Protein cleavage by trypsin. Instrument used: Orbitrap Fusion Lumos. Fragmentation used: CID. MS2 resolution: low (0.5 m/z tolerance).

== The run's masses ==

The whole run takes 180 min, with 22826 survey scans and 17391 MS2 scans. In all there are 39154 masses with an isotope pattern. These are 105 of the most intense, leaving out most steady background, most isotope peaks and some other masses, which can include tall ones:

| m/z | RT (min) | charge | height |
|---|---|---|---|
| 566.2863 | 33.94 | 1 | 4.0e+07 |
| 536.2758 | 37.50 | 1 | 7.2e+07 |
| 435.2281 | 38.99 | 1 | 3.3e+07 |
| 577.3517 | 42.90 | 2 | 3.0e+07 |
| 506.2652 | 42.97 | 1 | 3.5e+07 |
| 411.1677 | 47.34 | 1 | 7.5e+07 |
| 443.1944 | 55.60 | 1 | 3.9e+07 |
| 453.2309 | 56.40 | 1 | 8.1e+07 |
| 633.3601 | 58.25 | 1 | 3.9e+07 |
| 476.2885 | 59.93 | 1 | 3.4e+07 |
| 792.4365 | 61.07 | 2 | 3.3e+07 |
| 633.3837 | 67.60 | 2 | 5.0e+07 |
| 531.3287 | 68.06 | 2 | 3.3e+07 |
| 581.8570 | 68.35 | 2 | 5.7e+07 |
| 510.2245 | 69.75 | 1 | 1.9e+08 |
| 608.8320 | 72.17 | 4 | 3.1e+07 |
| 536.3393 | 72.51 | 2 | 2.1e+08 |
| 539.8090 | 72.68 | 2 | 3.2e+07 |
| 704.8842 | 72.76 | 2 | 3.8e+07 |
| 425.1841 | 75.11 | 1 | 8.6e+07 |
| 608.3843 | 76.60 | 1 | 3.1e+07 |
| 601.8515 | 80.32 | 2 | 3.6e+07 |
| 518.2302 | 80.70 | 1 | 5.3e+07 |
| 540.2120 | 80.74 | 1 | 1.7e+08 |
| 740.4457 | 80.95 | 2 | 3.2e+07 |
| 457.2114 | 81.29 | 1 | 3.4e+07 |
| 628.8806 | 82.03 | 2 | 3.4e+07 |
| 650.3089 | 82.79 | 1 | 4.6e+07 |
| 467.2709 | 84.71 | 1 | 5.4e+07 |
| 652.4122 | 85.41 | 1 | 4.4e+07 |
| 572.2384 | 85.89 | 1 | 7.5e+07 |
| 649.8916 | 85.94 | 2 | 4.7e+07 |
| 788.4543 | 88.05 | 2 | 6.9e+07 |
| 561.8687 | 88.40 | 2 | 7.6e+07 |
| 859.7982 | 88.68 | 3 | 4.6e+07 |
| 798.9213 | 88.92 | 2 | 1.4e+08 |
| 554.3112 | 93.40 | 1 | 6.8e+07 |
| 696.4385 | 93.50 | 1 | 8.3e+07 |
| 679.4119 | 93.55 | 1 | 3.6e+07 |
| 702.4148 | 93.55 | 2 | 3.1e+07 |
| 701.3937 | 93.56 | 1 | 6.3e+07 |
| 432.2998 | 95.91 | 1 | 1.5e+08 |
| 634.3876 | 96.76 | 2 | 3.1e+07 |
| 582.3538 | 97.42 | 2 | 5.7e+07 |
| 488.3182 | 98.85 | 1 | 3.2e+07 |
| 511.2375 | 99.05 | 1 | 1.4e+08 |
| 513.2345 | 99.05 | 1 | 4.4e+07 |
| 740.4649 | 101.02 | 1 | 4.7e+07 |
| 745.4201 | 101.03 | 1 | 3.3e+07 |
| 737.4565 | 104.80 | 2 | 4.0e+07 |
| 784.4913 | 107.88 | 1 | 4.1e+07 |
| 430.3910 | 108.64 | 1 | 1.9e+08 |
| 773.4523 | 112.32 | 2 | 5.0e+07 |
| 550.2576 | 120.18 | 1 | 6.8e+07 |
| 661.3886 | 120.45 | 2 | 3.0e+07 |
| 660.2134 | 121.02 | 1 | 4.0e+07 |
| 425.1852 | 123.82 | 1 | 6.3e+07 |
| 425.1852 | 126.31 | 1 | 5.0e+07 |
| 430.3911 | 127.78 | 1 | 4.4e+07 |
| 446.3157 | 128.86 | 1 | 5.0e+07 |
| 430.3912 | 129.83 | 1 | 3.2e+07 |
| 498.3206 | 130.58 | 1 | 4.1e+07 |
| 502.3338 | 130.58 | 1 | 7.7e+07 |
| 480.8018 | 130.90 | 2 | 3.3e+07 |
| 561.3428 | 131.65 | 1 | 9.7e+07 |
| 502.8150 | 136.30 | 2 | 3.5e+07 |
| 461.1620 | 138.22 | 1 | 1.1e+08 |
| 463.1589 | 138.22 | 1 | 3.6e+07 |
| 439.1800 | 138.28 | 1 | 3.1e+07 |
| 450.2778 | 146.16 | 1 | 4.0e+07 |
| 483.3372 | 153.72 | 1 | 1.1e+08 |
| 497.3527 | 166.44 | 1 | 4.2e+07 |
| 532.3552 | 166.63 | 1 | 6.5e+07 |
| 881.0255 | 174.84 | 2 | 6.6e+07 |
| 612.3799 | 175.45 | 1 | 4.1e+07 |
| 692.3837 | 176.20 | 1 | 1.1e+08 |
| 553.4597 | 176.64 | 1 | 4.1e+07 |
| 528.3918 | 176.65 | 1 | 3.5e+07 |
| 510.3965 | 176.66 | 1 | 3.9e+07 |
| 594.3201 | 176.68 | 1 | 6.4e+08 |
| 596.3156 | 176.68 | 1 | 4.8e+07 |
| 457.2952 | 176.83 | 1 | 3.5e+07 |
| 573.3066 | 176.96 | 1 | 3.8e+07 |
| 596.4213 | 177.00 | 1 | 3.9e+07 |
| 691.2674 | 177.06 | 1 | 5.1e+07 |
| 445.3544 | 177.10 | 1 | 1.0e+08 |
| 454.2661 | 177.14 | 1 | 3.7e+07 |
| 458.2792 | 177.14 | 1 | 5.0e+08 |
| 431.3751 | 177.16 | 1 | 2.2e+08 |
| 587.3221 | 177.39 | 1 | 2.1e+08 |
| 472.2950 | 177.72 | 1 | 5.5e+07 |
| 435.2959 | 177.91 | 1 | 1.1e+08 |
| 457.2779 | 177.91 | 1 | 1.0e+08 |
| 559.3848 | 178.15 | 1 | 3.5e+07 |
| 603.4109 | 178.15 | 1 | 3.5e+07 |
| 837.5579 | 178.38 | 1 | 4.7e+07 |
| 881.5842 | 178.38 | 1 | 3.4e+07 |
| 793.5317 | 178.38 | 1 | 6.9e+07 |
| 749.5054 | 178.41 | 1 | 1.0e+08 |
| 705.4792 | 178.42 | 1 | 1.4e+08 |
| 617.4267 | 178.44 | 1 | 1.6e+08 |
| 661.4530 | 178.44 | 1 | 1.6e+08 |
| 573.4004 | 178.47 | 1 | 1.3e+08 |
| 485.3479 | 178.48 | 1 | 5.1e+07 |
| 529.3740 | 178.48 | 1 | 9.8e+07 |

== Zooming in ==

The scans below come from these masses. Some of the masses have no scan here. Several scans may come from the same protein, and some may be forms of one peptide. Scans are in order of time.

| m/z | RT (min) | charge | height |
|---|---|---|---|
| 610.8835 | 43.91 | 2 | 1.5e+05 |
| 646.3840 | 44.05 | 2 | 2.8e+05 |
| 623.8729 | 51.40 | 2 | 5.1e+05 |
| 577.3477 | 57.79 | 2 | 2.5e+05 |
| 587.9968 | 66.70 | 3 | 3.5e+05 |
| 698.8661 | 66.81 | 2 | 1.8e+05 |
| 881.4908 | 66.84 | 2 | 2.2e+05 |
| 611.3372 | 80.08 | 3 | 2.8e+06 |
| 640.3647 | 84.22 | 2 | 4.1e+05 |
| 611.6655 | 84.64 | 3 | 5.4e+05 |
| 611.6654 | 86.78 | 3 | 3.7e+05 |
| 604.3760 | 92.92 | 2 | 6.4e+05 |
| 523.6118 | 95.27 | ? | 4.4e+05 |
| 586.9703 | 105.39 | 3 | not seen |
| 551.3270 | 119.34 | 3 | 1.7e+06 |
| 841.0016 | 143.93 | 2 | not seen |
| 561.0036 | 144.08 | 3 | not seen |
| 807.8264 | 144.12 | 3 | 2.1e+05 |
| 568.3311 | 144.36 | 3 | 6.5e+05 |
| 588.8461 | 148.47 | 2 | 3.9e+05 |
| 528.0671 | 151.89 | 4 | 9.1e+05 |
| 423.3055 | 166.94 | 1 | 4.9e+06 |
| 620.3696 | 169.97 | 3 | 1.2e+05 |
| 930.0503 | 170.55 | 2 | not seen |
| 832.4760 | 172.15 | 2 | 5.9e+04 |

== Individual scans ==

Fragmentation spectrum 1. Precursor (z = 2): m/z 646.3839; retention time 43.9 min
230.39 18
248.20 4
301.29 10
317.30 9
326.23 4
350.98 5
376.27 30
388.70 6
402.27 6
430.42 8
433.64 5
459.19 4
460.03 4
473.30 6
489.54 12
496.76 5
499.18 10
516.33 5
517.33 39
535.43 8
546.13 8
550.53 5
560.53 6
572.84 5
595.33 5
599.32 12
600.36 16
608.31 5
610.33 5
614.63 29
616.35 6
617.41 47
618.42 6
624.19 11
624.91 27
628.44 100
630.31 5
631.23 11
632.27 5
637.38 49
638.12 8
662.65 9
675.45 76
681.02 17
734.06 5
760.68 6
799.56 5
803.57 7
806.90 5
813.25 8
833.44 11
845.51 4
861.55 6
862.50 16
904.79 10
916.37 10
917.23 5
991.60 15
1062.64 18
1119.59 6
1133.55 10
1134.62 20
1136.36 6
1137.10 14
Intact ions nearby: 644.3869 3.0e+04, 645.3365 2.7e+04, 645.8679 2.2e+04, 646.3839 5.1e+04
Candidates:
#1 [TMT6plex]-ASATDQLK[TMT6plex] (secure)
Annotated peaks:
b5: 675.45
parent-H2O 2+: 637.38
y3: 617.41
y1: 376.27
y3-NH3: 600.36
y7: 991.60
y2: 489.54
y3-H2O: 599.32
y5: 833.44
b1: 301.29
b7: 916.37
y6: 904.79
b6: 803.57
b4: 560.53
y3 isotope: 618.42
b7 isotope: 917.23
b3: 459.19

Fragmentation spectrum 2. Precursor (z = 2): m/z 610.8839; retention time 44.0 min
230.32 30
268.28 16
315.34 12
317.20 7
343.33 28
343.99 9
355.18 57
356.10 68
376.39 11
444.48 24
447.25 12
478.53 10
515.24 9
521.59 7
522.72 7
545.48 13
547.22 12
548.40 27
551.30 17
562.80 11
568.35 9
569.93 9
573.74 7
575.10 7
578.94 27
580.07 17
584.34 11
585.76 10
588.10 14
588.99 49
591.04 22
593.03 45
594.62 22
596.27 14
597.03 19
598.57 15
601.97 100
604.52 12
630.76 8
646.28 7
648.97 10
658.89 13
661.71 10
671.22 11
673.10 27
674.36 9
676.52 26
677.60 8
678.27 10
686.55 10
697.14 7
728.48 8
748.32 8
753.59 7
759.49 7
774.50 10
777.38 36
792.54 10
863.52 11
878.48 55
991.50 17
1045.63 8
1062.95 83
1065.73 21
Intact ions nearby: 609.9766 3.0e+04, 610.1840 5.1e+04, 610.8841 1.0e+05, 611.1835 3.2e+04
Candidates:
#1 [TMT6plex]-ITTQTAK[TMT6plex] (secure)
Annotated peaks:
parent-H2O 2+: 601.97
y6: 878.48
y5: 777.38
b1: 343.33
y3: 548.40
y4: 676.52
b2: 444.48
b3: 545.48
a1: 315.34
y2: 447.25
y1: 376.39
b5: 774.50
y4 isotope: 677.60
y5-H2O: 759.49

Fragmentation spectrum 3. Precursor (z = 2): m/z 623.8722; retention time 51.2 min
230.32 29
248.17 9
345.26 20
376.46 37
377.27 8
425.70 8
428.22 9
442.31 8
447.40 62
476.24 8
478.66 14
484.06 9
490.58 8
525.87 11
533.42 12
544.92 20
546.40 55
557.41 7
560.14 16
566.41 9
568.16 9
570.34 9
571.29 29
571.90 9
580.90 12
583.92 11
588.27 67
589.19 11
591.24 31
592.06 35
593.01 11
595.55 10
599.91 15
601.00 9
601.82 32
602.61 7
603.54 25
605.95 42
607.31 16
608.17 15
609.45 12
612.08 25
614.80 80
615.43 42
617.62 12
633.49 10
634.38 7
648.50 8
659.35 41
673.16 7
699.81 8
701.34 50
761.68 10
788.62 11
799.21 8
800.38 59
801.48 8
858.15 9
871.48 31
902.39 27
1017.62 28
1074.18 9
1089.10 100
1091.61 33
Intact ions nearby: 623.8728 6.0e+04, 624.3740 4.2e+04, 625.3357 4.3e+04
Candidates:
#1 [TMT6plex]-DNEIVAK[TMT6plex] (secure)
Annotated peaks:
parent-H2O 2+: 614.80
b3: 588.27
y2: 447.40
b5: 800.38
y3: 546.40
b4: 701.34
y4: 659.35
y1: 376.46
b6: 871.48
b3-NH3: 571.29
y6: 902.39
b1: 345.26
a3: 560.14
y5: 788.62
b3 isotope: 589.19
b3-H2O: 570.34
b2-NH3: 442.31
y1 isotope: 377.27
b5 isotope: 801.48

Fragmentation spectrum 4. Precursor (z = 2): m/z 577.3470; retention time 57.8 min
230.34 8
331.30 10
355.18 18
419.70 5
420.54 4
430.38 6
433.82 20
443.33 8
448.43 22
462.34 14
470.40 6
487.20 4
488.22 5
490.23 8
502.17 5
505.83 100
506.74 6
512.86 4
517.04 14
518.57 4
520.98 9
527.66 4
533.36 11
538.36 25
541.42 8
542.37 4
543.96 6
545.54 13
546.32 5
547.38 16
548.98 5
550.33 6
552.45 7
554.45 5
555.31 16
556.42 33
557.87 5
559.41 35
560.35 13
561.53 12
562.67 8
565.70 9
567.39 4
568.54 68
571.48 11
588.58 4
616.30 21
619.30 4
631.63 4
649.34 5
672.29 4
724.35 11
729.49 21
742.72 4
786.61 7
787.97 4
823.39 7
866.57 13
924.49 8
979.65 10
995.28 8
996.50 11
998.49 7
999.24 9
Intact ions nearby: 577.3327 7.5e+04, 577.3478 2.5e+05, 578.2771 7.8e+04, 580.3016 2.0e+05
Candidates:
#1 [TMT6plex]-TVGELHLR (secure)
Annotated peaks:
parent-H2O 2+: 568.54
y4: 538.36
b4: 616.30
b5: 729.49
b6 2+: 433.82
b6: 866.57
y6: 724.35
b7: 979.65
b1: 331.30
b2: 430.38
y5-H2O: 649.34

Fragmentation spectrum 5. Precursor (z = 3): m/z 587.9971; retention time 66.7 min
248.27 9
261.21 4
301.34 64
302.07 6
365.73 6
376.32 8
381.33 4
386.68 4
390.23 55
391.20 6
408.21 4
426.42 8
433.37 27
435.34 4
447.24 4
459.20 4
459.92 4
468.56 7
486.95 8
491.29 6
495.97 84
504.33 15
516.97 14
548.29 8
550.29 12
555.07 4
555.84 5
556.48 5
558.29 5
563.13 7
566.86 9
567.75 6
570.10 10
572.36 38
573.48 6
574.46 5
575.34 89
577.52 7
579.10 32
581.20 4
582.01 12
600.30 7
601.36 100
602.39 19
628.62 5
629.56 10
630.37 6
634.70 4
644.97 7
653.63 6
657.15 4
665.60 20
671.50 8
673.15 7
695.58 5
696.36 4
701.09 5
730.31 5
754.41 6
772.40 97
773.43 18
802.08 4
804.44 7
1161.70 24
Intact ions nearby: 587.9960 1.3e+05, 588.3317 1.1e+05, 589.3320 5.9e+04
Candidates:
#1 [TMT6plex]-AVAEATPYQ[Deamidated]PAGK[TMT6plex] (secure)
Annotated peaks:
y4: 601.36
b6: 772.40
y7 2+: 495.97
b1: 301.34
b9-H2O 2+ or a4: 572.36
y2: 433.37
b9: 1161.70
b11 2+: 665.60
y4 isotope: 602.39
b6 isotope: 773.43
y3: 504.33
b8 2+: 516.97
b5: 671.50
y1: 376.32
b4: 600.30
b7 2+: 435.34
y6 2+: 447.24

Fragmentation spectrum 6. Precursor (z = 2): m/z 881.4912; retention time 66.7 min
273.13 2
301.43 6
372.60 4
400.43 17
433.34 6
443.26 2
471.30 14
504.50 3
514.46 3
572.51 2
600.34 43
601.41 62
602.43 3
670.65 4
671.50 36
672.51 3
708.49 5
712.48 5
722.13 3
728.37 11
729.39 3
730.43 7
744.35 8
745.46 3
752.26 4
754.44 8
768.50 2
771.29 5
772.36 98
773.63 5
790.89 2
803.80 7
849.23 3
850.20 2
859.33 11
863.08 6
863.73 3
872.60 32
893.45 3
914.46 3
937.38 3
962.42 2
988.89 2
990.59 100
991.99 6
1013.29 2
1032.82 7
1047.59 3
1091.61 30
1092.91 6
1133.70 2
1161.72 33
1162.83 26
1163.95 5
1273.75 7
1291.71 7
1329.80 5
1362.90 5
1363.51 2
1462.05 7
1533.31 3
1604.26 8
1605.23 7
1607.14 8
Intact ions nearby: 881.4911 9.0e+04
The same neutral mass as scan 5, in a different charge state and at about the same time. The peaks in common include that scan's b1, b4, b5, b6, b9, y2, y3 and y4.
Candidates:
#1 [TMT6plex]-AVAEATPYQ[Deamidated]PAGK[TMT6plex] (secure)
Annotated peaks:
y7: 990.59
b6: 772.36
y4: 601.41
b4: 600.34
b5: 671.50
b9: 1161.72
parent-H2O 2+: 872.60
y8: 1091.61
b2: 400.43
b3: 471.30
b6-H2O: 754.44
y5: 730.43
y10: 1291.71
y10-H2O: 1273.75
y2: 433.34
b1: 301.43
y11: 1362.90
y5-H2O: 712.48
b11: 1329.80
y4 isotope: 602.43
y3: 504.50
y6: 893.45
b5 isotope: 672.51
a1: 273.13
a3: 443.26
a9: 1133.70
a4: 572.51

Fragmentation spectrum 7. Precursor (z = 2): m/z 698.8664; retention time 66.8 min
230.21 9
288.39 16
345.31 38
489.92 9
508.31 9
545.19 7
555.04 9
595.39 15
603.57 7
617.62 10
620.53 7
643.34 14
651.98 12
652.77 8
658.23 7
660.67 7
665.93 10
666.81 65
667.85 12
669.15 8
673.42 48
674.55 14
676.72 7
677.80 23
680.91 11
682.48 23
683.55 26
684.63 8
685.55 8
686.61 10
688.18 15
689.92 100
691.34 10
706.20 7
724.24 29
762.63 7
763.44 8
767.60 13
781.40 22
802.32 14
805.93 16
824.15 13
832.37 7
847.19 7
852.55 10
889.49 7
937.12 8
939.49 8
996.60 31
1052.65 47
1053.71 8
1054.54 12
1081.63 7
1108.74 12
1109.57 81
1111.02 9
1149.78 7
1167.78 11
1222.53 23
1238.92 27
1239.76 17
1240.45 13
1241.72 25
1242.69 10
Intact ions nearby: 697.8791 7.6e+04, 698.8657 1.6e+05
Candidates:
#1 [TMT6plex]-DYSEGASGLLR (secure)
Annotated peaks:
parent-H2O 2+: 689.92
b9: 1109.57
y7: 673.42
y10: 1052.65
b1: 345.31
b8: 996.60
b4: 724.24
b10: 1222.53
b5: 781.40
y2: 288.39
b3: 595.39
y8: 802.32
y7 isotope: 674.55
b6: 852.55
b2: 508.31
b7: 939.49
b5-H2O: 763.44
y10 isotope: 1053.71
a9: 1081.63
y9: 889.49
y5: 545.19
b4-H2O: 706.20

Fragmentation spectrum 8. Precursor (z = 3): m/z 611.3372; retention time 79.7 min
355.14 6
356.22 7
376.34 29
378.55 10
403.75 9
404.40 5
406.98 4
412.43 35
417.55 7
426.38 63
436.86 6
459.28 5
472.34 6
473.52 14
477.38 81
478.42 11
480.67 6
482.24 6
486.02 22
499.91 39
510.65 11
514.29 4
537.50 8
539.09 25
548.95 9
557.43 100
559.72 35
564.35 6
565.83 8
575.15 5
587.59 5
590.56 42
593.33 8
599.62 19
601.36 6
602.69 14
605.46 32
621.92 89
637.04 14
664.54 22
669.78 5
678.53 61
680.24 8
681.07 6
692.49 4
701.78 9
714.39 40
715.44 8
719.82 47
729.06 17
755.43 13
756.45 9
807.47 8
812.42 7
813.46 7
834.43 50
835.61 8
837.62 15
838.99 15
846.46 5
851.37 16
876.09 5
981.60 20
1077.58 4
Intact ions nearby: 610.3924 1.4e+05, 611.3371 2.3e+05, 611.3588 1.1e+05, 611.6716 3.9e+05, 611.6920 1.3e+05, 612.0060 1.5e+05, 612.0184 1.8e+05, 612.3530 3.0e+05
Candidates:
#1 [TMT6plex]-LENQHFDEITK[TMT6plex] (secure)
Annotated peaks:
b7 2+: 557.43
b8 2+: 621.92
y2: 477.38
b5 2+: 426.38
b9 2+: 678.53
y5: 834.43
b10-H2O 2+ or y4: 719.82
y3: 590.56
b4: 714.39
b6 2+: 499.91
y7 2+: 559.72
parent-H2O 3+: 605.46
y1: 376.34
y6: 981.60
b10 2+: 729.06
b5: 851.37
y2 isotope: 478.42
y5 isotope: 835.61
b4 isotope: 715.44
b2: 472.34
y2-H2O: 459.28

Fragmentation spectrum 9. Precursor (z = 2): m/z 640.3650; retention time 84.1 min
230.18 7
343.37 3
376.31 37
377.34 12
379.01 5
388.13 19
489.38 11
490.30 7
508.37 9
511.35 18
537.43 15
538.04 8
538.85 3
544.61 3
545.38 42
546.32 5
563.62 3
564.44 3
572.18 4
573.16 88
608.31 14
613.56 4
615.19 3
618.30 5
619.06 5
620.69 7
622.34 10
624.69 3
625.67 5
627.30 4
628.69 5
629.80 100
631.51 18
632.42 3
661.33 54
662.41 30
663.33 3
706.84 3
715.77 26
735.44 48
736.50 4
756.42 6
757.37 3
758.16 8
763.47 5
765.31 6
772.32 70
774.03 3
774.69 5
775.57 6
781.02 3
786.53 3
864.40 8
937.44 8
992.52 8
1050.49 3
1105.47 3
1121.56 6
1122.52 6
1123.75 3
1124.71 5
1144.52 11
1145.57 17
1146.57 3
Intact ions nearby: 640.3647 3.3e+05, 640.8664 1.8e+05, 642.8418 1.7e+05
Candidates:
#1 [TMT6plex]-LSDYGVQLR (probable)
Annotated peaks:
y6: 735.44
b3: 545.38
parent-H2O 2+: 631.51
y8: 937.44
b6: 864.40
b7: 992.52
b5: 765.31
b3 isotope: 546.32
y6 isotope: 736.50
b1: 343.37
b8: 1105.47

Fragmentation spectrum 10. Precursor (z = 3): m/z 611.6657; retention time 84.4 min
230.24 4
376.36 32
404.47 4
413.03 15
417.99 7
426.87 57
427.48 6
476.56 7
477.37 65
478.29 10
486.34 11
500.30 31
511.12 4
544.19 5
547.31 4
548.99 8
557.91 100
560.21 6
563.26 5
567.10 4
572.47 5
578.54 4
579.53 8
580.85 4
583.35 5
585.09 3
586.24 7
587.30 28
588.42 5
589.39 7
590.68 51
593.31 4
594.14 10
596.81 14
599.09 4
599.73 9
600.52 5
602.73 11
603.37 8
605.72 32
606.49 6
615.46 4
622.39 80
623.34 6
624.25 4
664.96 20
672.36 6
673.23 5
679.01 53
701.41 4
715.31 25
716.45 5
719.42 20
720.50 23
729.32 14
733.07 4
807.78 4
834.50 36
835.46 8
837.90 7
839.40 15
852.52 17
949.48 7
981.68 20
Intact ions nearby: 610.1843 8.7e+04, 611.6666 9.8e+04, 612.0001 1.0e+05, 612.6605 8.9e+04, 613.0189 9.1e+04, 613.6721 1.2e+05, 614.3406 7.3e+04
Compared with scan 8, the neutral mass is about 0.99 Da heavier. Recurring here: that scan's b8 2+, b9 2+, b10 2+, y1, y2, y3, y5 and y6.
Candidates:
#1 [TMT6plex]-LEN[Deamidated]QHFDEITK[TMT6plex] (favoured)
#2 [TMT6plex]-LENQ[Deamidated]HFDEITK[TMT6plex] (outside chance)
The site of the modification is ambiguous.
Annotated peaks, assuming the first:
b7 2+: 557.91
b8 2+: 622.39
y2: 477.37
b5 2+: 426.87
b9 2+: 679.01
y3: 590.68
y5: 834.50
y1: 376.36
parent-H2O 3+: 605.72
b6 2+: 500.30
b3: 587.30
b4: 715.31
b10-H2O 2+: 720.50
y6: 981.68
y4: 719.42
b5: 852.52
b10 2+: 729.32
y2 isotope: 478.29
y5 isotope: 835.46
y3-H2O: 572.47
b3 isotope: 588.42
b4 isotope: 716.45

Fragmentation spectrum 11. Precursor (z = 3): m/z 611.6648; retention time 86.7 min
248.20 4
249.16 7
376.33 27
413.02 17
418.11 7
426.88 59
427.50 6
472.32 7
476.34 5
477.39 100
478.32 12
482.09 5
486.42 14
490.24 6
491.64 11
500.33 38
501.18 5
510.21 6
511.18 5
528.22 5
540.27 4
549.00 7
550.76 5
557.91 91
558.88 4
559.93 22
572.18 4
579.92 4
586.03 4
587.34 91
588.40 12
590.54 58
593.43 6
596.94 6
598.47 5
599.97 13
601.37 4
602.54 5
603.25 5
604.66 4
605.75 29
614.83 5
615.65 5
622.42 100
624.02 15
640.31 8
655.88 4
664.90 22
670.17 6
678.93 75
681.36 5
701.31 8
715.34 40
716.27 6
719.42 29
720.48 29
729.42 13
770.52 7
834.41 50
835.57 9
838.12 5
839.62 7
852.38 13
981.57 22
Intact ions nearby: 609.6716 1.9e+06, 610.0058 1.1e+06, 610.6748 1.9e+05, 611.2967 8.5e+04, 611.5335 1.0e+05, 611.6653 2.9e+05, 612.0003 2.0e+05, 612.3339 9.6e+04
Compared with scan 8, the neutral mass is about 0.98 Da heavier. Recurring here: that scan's b9 2+, b10 2+, y1, y2, y3, y5, y6 and y7 2+.
Candidates:
#1 [TMT6plex]-LEN[Deamidated]QHFDEITK[TMT6plex] (probable)
#2 [TMT6plex]-LENQ[Deamidated]HFDEITK[TMT6plex] (outside chance)
The site of the modification is ambiguous.
Annotated peaks, assuming the first:
y2: 477.39
b8 2+: 622.42
b3: 587.34
b7 2+: 557.91
b9 2+: 678.93
b5 2+: 426.88
y3: 590.54
y5: 834.41
b4: 715.34
b6 2+: 500.33
y4: 719.42
parent-H2O 3+: 605.75
y1: 376.33
y6: 981.57
y7 2+: 559.93
y8 2+: 624.02
b5: 852.38
b10 2+: 729.42
y2 isotope: 478.32
b3 isotope: 588.40
y5 isotope: 835.57
b2: 472.32
b4 isotope: 716.27
y9 2+: 681.36

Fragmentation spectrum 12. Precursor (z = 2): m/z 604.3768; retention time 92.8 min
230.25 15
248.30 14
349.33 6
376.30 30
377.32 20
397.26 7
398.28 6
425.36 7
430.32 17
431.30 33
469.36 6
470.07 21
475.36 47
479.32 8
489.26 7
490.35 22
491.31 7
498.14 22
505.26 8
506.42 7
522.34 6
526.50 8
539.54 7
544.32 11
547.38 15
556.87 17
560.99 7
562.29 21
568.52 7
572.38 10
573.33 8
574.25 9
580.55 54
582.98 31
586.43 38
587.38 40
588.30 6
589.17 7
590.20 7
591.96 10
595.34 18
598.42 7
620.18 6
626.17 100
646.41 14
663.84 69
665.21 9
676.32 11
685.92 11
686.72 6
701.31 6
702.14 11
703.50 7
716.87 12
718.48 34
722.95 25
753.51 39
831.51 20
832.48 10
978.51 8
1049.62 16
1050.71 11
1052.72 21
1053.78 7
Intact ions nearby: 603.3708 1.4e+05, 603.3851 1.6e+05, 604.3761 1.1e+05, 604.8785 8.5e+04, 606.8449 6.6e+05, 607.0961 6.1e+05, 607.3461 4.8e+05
Candidates:
#1 [TMT6plex]-FLGVGEK[TMT6plex] (secure)
Annotated peaks:
y5: 718.48
y1: 376.30
b2: 490.35
y3: 562.29
y6: 831.51
parent-H2O 2+: 595.34
b3: 547.38
b4: 646.41
y3-H2O: 544.32
y2: 505.26
b2 isotope: 491.31
b5: 703.50
a1: 349.33

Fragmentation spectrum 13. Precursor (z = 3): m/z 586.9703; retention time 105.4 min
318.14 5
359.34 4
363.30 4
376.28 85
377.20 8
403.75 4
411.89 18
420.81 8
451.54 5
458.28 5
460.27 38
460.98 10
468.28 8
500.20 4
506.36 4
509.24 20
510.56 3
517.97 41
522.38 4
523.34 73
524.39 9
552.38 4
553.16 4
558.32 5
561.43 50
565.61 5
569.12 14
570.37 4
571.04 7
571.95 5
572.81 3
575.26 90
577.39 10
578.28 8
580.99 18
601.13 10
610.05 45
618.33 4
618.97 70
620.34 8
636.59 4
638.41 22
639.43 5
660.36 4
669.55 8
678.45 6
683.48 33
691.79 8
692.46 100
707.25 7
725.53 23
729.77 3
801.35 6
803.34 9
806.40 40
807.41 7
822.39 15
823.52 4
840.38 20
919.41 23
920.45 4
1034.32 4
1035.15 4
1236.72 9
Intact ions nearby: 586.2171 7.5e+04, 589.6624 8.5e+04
Candidates:
#1 [TMT6plex]-EFADNLDSDFK[TMT6plex] (secure)
Annotated peaks:
b4 or b10 2+: 692.46
y1: 376.28
y2: 523.34
b9 2+: 618.97
b8 2+: 561.43
b9-H2O 2+: 610.05
b7 2+: 517.97
b5: 806.40
b6 2+: 460.27
b10-H2O 2+: 683.48
y4: 725.53
b6: 919.41
y3: 638.41
y5: 840.38
b7-H2O 2+ or b7-NH3 2+: 509.24
y5-H2O 2+: 411.89
parent-H2O 3+: 580.99
y5-H2O: 822.39
b3: 577.39
b9: 1236.72
y2 isotope: 524.39
y1 isotope: 377.20
y3-H2O: 620.34
y5 2+: 420.81
b5 isotope: 807.41
y3 isotope: 639.43
b6 isotope: 920.45
b5 2+: 403.75
y4 2+: 363.30
y5-H2O isotope: 823.52

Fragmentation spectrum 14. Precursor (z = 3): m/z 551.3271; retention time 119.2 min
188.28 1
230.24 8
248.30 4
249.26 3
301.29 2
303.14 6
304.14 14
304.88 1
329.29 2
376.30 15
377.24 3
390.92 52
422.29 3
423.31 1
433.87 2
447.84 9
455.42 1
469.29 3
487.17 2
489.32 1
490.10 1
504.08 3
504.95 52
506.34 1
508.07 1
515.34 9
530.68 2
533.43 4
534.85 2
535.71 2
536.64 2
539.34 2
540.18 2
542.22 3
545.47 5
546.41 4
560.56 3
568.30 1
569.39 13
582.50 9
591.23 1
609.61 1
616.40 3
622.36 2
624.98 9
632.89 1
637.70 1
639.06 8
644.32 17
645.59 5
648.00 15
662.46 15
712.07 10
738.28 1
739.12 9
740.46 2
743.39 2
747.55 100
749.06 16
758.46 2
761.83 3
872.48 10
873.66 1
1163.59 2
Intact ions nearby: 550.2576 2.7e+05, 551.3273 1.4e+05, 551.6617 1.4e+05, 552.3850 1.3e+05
Candidates:
#1 [TMT6plex]-VGEEVEIVGIK[TMT6plex] + a sodium ion in place of a proton (+21.982 Da) (site open) (probable)
Annotated peaks:
y7 2+: 504.95
b4: 644.32
y10 2+: 662.46
y1: 376.30
y8 2+: 569.39
b9 2+: 582.50
b6 2+: 447.84
b3: 515.34
y9-H2O 2+: 624.98
b10 2+: 639.06
y4: 645.59
y8-H2O 2+: 560.56
a4: 616.40
y1 isotope: 377.24
y5: 758.46
b1: 329.29
b5: 743.39

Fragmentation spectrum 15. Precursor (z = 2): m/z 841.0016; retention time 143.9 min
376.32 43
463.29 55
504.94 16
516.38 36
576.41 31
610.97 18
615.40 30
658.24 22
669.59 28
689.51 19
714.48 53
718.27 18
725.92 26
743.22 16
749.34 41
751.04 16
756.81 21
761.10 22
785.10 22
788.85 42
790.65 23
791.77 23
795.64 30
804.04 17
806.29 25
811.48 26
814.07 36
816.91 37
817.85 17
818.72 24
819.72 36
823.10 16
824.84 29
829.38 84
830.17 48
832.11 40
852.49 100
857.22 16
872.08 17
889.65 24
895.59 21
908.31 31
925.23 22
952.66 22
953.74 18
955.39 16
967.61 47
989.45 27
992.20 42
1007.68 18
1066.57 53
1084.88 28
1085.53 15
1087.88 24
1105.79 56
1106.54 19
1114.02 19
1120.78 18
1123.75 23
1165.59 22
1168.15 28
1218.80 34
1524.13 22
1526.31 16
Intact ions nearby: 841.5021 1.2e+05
Candidates:
#1 [TMT6plex]-AQSVVDYLISK[TMT6plex] (secure)
Annotated peaks:
y5: 852.49
b6: 829.38
y2: 463.29
y7: 1066.57
b5: 714.48
y6: 967.61
y1: 376.32
parent-H2O 2+: 832.11
b3: 516.38
b9: 1218.80
y3: 576.41
b4: 615.40
b6-H2O: 811.48
y8: 1165.59
y4: 689.51

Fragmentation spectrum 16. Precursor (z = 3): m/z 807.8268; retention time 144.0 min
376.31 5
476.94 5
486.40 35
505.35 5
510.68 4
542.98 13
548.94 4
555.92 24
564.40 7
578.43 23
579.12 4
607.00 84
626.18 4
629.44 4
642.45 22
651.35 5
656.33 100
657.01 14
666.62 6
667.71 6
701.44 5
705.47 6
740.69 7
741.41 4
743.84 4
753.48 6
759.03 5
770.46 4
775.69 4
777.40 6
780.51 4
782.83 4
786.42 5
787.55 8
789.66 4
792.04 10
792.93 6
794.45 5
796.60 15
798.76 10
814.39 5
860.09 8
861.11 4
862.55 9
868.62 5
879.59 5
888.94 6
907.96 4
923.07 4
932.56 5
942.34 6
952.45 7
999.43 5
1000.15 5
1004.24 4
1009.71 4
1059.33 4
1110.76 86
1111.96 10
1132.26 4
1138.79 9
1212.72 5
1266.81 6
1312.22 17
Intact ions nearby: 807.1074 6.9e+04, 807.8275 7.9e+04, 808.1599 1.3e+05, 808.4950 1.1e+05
Candidates:
#1 [TMT6plex]-K[TMT6plex]VVADIAGVPAQINIAEVR (secure)
Annotated peaks:
b9 2+: 656.33
y10: 1110.76
b8 2+: 607.00
b5 2+: 486.40
y10 2+: 555.92
b7 2+: 578.43
y7-H2O: 796.60
b6 2+: 542.98
b7-NH3: 1138.79
b11 2+: 740.69
y12: 1266.81
y6: 701.44
y17 2+: 868.62

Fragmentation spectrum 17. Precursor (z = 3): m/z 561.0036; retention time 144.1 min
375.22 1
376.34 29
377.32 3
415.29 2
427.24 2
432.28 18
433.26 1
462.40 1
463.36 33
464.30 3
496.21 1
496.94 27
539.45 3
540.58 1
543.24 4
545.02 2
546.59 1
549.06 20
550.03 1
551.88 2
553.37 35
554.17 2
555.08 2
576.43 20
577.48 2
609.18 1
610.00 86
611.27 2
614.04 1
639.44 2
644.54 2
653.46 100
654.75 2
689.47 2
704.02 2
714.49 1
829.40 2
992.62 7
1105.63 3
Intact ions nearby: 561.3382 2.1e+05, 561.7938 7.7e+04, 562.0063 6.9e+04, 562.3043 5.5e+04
Same neutral mass as scan 15, at another charge and at about the same time. The peaks in common include that scan's b5, b6, y1, y2 and y3.
Candidates:
#1 [TMT6plex]-AQSVVDYLISK[TMT6plex] (secure)
Annotated peaks:
b10 2+: 653.46
b9 2+: 610.00
b8 2+: 553.37
y2: 463.36
y1: 376.34
b7 2+: 496.94
y3: 576.43
b7: 992.62
y2 isotope: 464.30
b8: 1105.63
y1 isotope: 377.32
b6: 829.40
y3 isotope: 577.48
b10-H2O 2+: 644.54
b6 2+: 415.29
b5: 714.49

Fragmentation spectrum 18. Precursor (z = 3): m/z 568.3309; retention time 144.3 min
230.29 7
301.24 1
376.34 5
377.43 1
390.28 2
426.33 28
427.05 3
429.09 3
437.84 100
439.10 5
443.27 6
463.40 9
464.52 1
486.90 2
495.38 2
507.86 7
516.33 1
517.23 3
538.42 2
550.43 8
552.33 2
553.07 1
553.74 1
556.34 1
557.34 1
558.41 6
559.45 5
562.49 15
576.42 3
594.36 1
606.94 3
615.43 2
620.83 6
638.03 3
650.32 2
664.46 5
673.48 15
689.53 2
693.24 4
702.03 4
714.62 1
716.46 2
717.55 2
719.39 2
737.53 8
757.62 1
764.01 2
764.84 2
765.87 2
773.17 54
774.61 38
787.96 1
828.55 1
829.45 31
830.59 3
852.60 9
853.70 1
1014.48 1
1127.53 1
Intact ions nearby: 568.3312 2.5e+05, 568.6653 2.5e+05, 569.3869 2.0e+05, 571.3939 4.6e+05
Candidates:
#1 [TMT6plex]-AQSVVDYLISK[TMT6plex] and a sodium ion in place of a proton (+21.982 Da), position not fixed by the fragments (uncertain)
Annotated peaks:
b6 2+: 426.33
parent-H2O 3+: 562.49
y5: 852.60
y2: 463.40
b7 2+: 507.86
b9 2+: 620.83
y3-H2O: 558.41
b10 2+: 664.46
y1: 376.34
y10 2+: 702.03
y3: 576.42
y9 2+: 638.03
y5 2+: 427.05
y4: 689.53
b4: 615.43
y1 isotope: 377.43
y5 isotope: 853.70
y2 isotope: 464.52

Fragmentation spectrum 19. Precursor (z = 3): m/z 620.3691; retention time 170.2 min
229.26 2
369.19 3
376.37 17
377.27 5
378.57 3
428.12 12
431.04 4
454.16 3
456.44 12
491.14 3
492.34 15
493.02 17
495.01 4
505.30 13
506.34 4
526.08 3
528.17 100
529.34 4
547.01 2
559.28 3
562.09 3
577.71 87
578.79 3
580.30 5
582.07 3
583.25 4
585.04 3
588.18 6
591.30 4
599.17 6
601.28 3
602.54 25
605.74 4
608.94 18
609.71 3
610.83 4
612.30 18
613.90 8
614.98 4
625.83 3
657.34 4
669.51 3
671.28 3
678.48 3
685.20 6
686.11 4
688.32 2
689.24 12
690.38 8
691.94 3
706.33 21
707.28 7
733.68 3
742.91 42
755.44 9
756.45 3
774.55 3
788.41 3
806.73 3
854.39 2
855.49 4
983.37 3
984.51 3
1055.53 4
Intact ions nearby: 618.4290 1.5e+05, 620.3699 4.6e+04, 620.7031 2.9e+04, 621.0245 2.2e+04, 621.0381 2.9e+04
Candidates:
#1 [TMT6plex]-EILAVVEAVSNEK[TMT6plex] (secure)
Annotated peaks:
b8 2+: 528.17
b9 2+: 577.71
b12 2+: 742.91
y9 2+: 602.54
y4: 706.33
b10-H2O 2+ or b10-NH3 2+: 612.30
y1: 376.37
b7 2+: 492.34
y2: 505.30
b6 2+: 428.12
y4-NH3: 689.24
b5: 755.44
y4 isotope: 707.28
y1 isotope: 377.27
y2 isotope: 506.34
b5 isotope: 756.45
y3-H2O: 601.28
y4-H2O: 688.32
b6: 854.39

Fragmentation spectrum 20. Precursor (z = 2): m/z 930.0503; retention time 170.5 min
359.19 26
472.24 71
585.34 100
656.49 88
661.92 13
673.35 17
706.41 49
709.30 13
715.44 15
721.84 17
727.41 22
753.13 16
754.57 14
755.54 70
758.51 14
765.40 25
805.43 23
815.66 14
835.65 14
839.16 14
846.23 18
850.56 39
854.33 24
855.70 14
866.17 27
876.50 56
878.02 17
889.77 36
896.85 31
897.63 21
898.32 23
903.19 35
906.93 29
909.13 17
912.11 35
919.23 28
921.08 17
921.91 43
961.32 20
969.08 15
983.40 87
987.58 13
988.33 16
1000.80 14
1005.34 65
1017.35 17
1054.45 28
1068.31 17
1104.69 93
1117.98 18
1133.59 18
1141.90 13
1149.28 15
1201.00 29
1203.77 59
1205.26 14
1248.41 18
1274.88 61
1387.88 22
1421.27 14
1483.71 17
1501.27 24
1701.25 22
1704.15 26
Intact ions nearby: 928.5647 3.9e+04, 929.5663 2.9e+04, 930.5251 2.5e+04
Candidates:
#1 [TMT6plex]-EILAVVEAVSNEK[TMT6plex] (secure)
Annotated peaks:
b3: 585.34
y8: 1104.69
b4: 656.49
b7: 983.40
b2: 472.24
b5: 755.54
y7: 1005.34
y10: 1274.88
y9: 1203.77
y6: 876.50
y4: 706.41
parent-NH3 2+: 921.91
b8: 1054.45
b1: 359.19
y5: 805.43
a5: 727.41
y11: 1387.88
b12: 1483.71
parent-H2O 2+: 921.08
y7-H2O: 987.58

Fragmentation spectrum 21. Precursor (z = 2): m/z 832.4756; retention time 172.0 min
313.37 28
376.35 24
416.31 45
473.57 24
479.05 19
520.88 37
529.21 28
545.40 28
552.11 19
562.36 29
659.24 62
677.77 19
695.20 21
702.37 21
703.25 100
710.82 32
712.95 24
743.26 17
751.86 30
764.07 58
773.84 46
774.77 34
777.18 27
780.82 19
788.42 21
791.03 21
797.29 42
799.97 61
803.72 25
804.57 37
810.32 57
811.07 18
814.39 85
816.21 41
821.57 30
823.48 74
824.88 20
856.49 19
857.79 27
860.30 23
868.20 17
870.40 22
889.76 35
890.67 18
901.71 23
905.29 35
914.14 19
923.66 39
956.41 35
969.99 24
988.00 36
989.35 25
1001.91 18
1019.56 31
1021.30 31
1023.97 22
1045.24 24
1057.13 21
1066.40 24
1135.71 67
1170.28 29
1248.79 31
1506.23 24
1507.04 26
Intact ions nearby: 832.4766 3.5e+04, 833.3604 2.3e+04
Candidates:
#1 [TMT6plex]-WLGGMLTNWK[TMT6plex] (secure)
Annotated peaks:
parent-H2O 2+: 823.48
y8: 1135.71
b1: 416.31
y9: 1248.79
y2: 562.36
y2-NH3: 545.40
y1: 376.35

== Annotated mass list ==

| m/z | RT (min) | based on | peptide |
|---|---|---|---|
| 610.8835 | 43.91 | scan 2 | [TMT6plex]-ITTQTAK[TMT6plex] |
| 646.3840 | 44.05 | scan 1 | [TMT6plex]-ASATDQLK[TMT6plex] |
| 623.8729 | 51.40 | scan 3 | [TMT6plex]-DNEIVAK[TMT6plex] |
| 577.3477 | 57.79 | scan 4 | [TMT6plex]-TVGELHLR |
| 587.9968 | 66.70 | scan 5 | [TMT6plex]-AVAEATPYQ[Deamidated]PAGK[TMT6plex] |
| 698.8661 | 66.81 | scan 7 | [TMT6plex]-DYSEGASGLLR |
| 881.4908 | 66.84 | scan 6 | [TMT6plex]-AVAEATPYQ[Deamidated]PAGK[TMT6plex] |
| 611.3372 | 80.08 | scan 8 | [TMT6plex]-LENQHFDEITK[TMT6plex] |
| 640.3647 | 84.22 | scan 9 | [TMT6plex]-LSDYGVQLR |
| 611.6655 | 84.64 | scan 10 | [TMT6plex]-LEN[Deamidated]QHFDEITK[TMT6plex] (site uncertain) |
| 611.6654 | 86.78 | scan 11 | [TMT6plex]-LEN[Deamidated]QHFDEITK[TMT6plex] (site uncertain) |
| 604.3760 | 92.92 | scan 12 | [TMT6plex]-FLGVGEK[TMT6plex] |
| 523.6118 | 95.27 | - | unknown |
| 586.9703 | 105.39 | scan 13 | [TMT6plex]-EFADNLDSDFK[TMT6plex] |
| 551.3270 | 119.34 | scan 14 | [TMT6plex]-VGEEVEIVGIK[TMT6plex], carrying a sodium ion in place of a proton (+21.982 Da) at an undetermined site |
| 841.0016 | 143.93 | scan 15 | [TMT6plex]-AQSVVDYLISK[TMT6plex] |
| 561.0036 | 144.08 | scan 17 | [TMT6plex]-AQSVVDYLISK[TMT6plex] |
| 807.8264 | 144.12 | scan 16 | [TMT6plex]-K[TMT6plex]VVADIAGVPAQINIAEVR |
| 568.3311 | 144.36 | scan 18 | [TMT6plex]-AQSVVDYLISK[TMT6plex] with a sodium ion in place of a proton (+21.982 Da) (unlocalised) (only a guess) |
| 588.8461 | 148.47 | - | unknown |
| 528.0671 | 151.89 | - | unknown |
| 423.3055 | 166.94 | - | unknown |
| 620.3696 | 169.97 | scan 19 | [TMT6plex]-EILAVVEAVSNEK[TMT6plex] |
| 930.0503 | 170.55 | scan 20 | [TMT6plex]-EILAVVEAVSNEK[TMT6plex] |
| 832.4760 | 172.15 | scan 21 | [TMT6plex]-WLGGMLTNWK[TMT6plex] |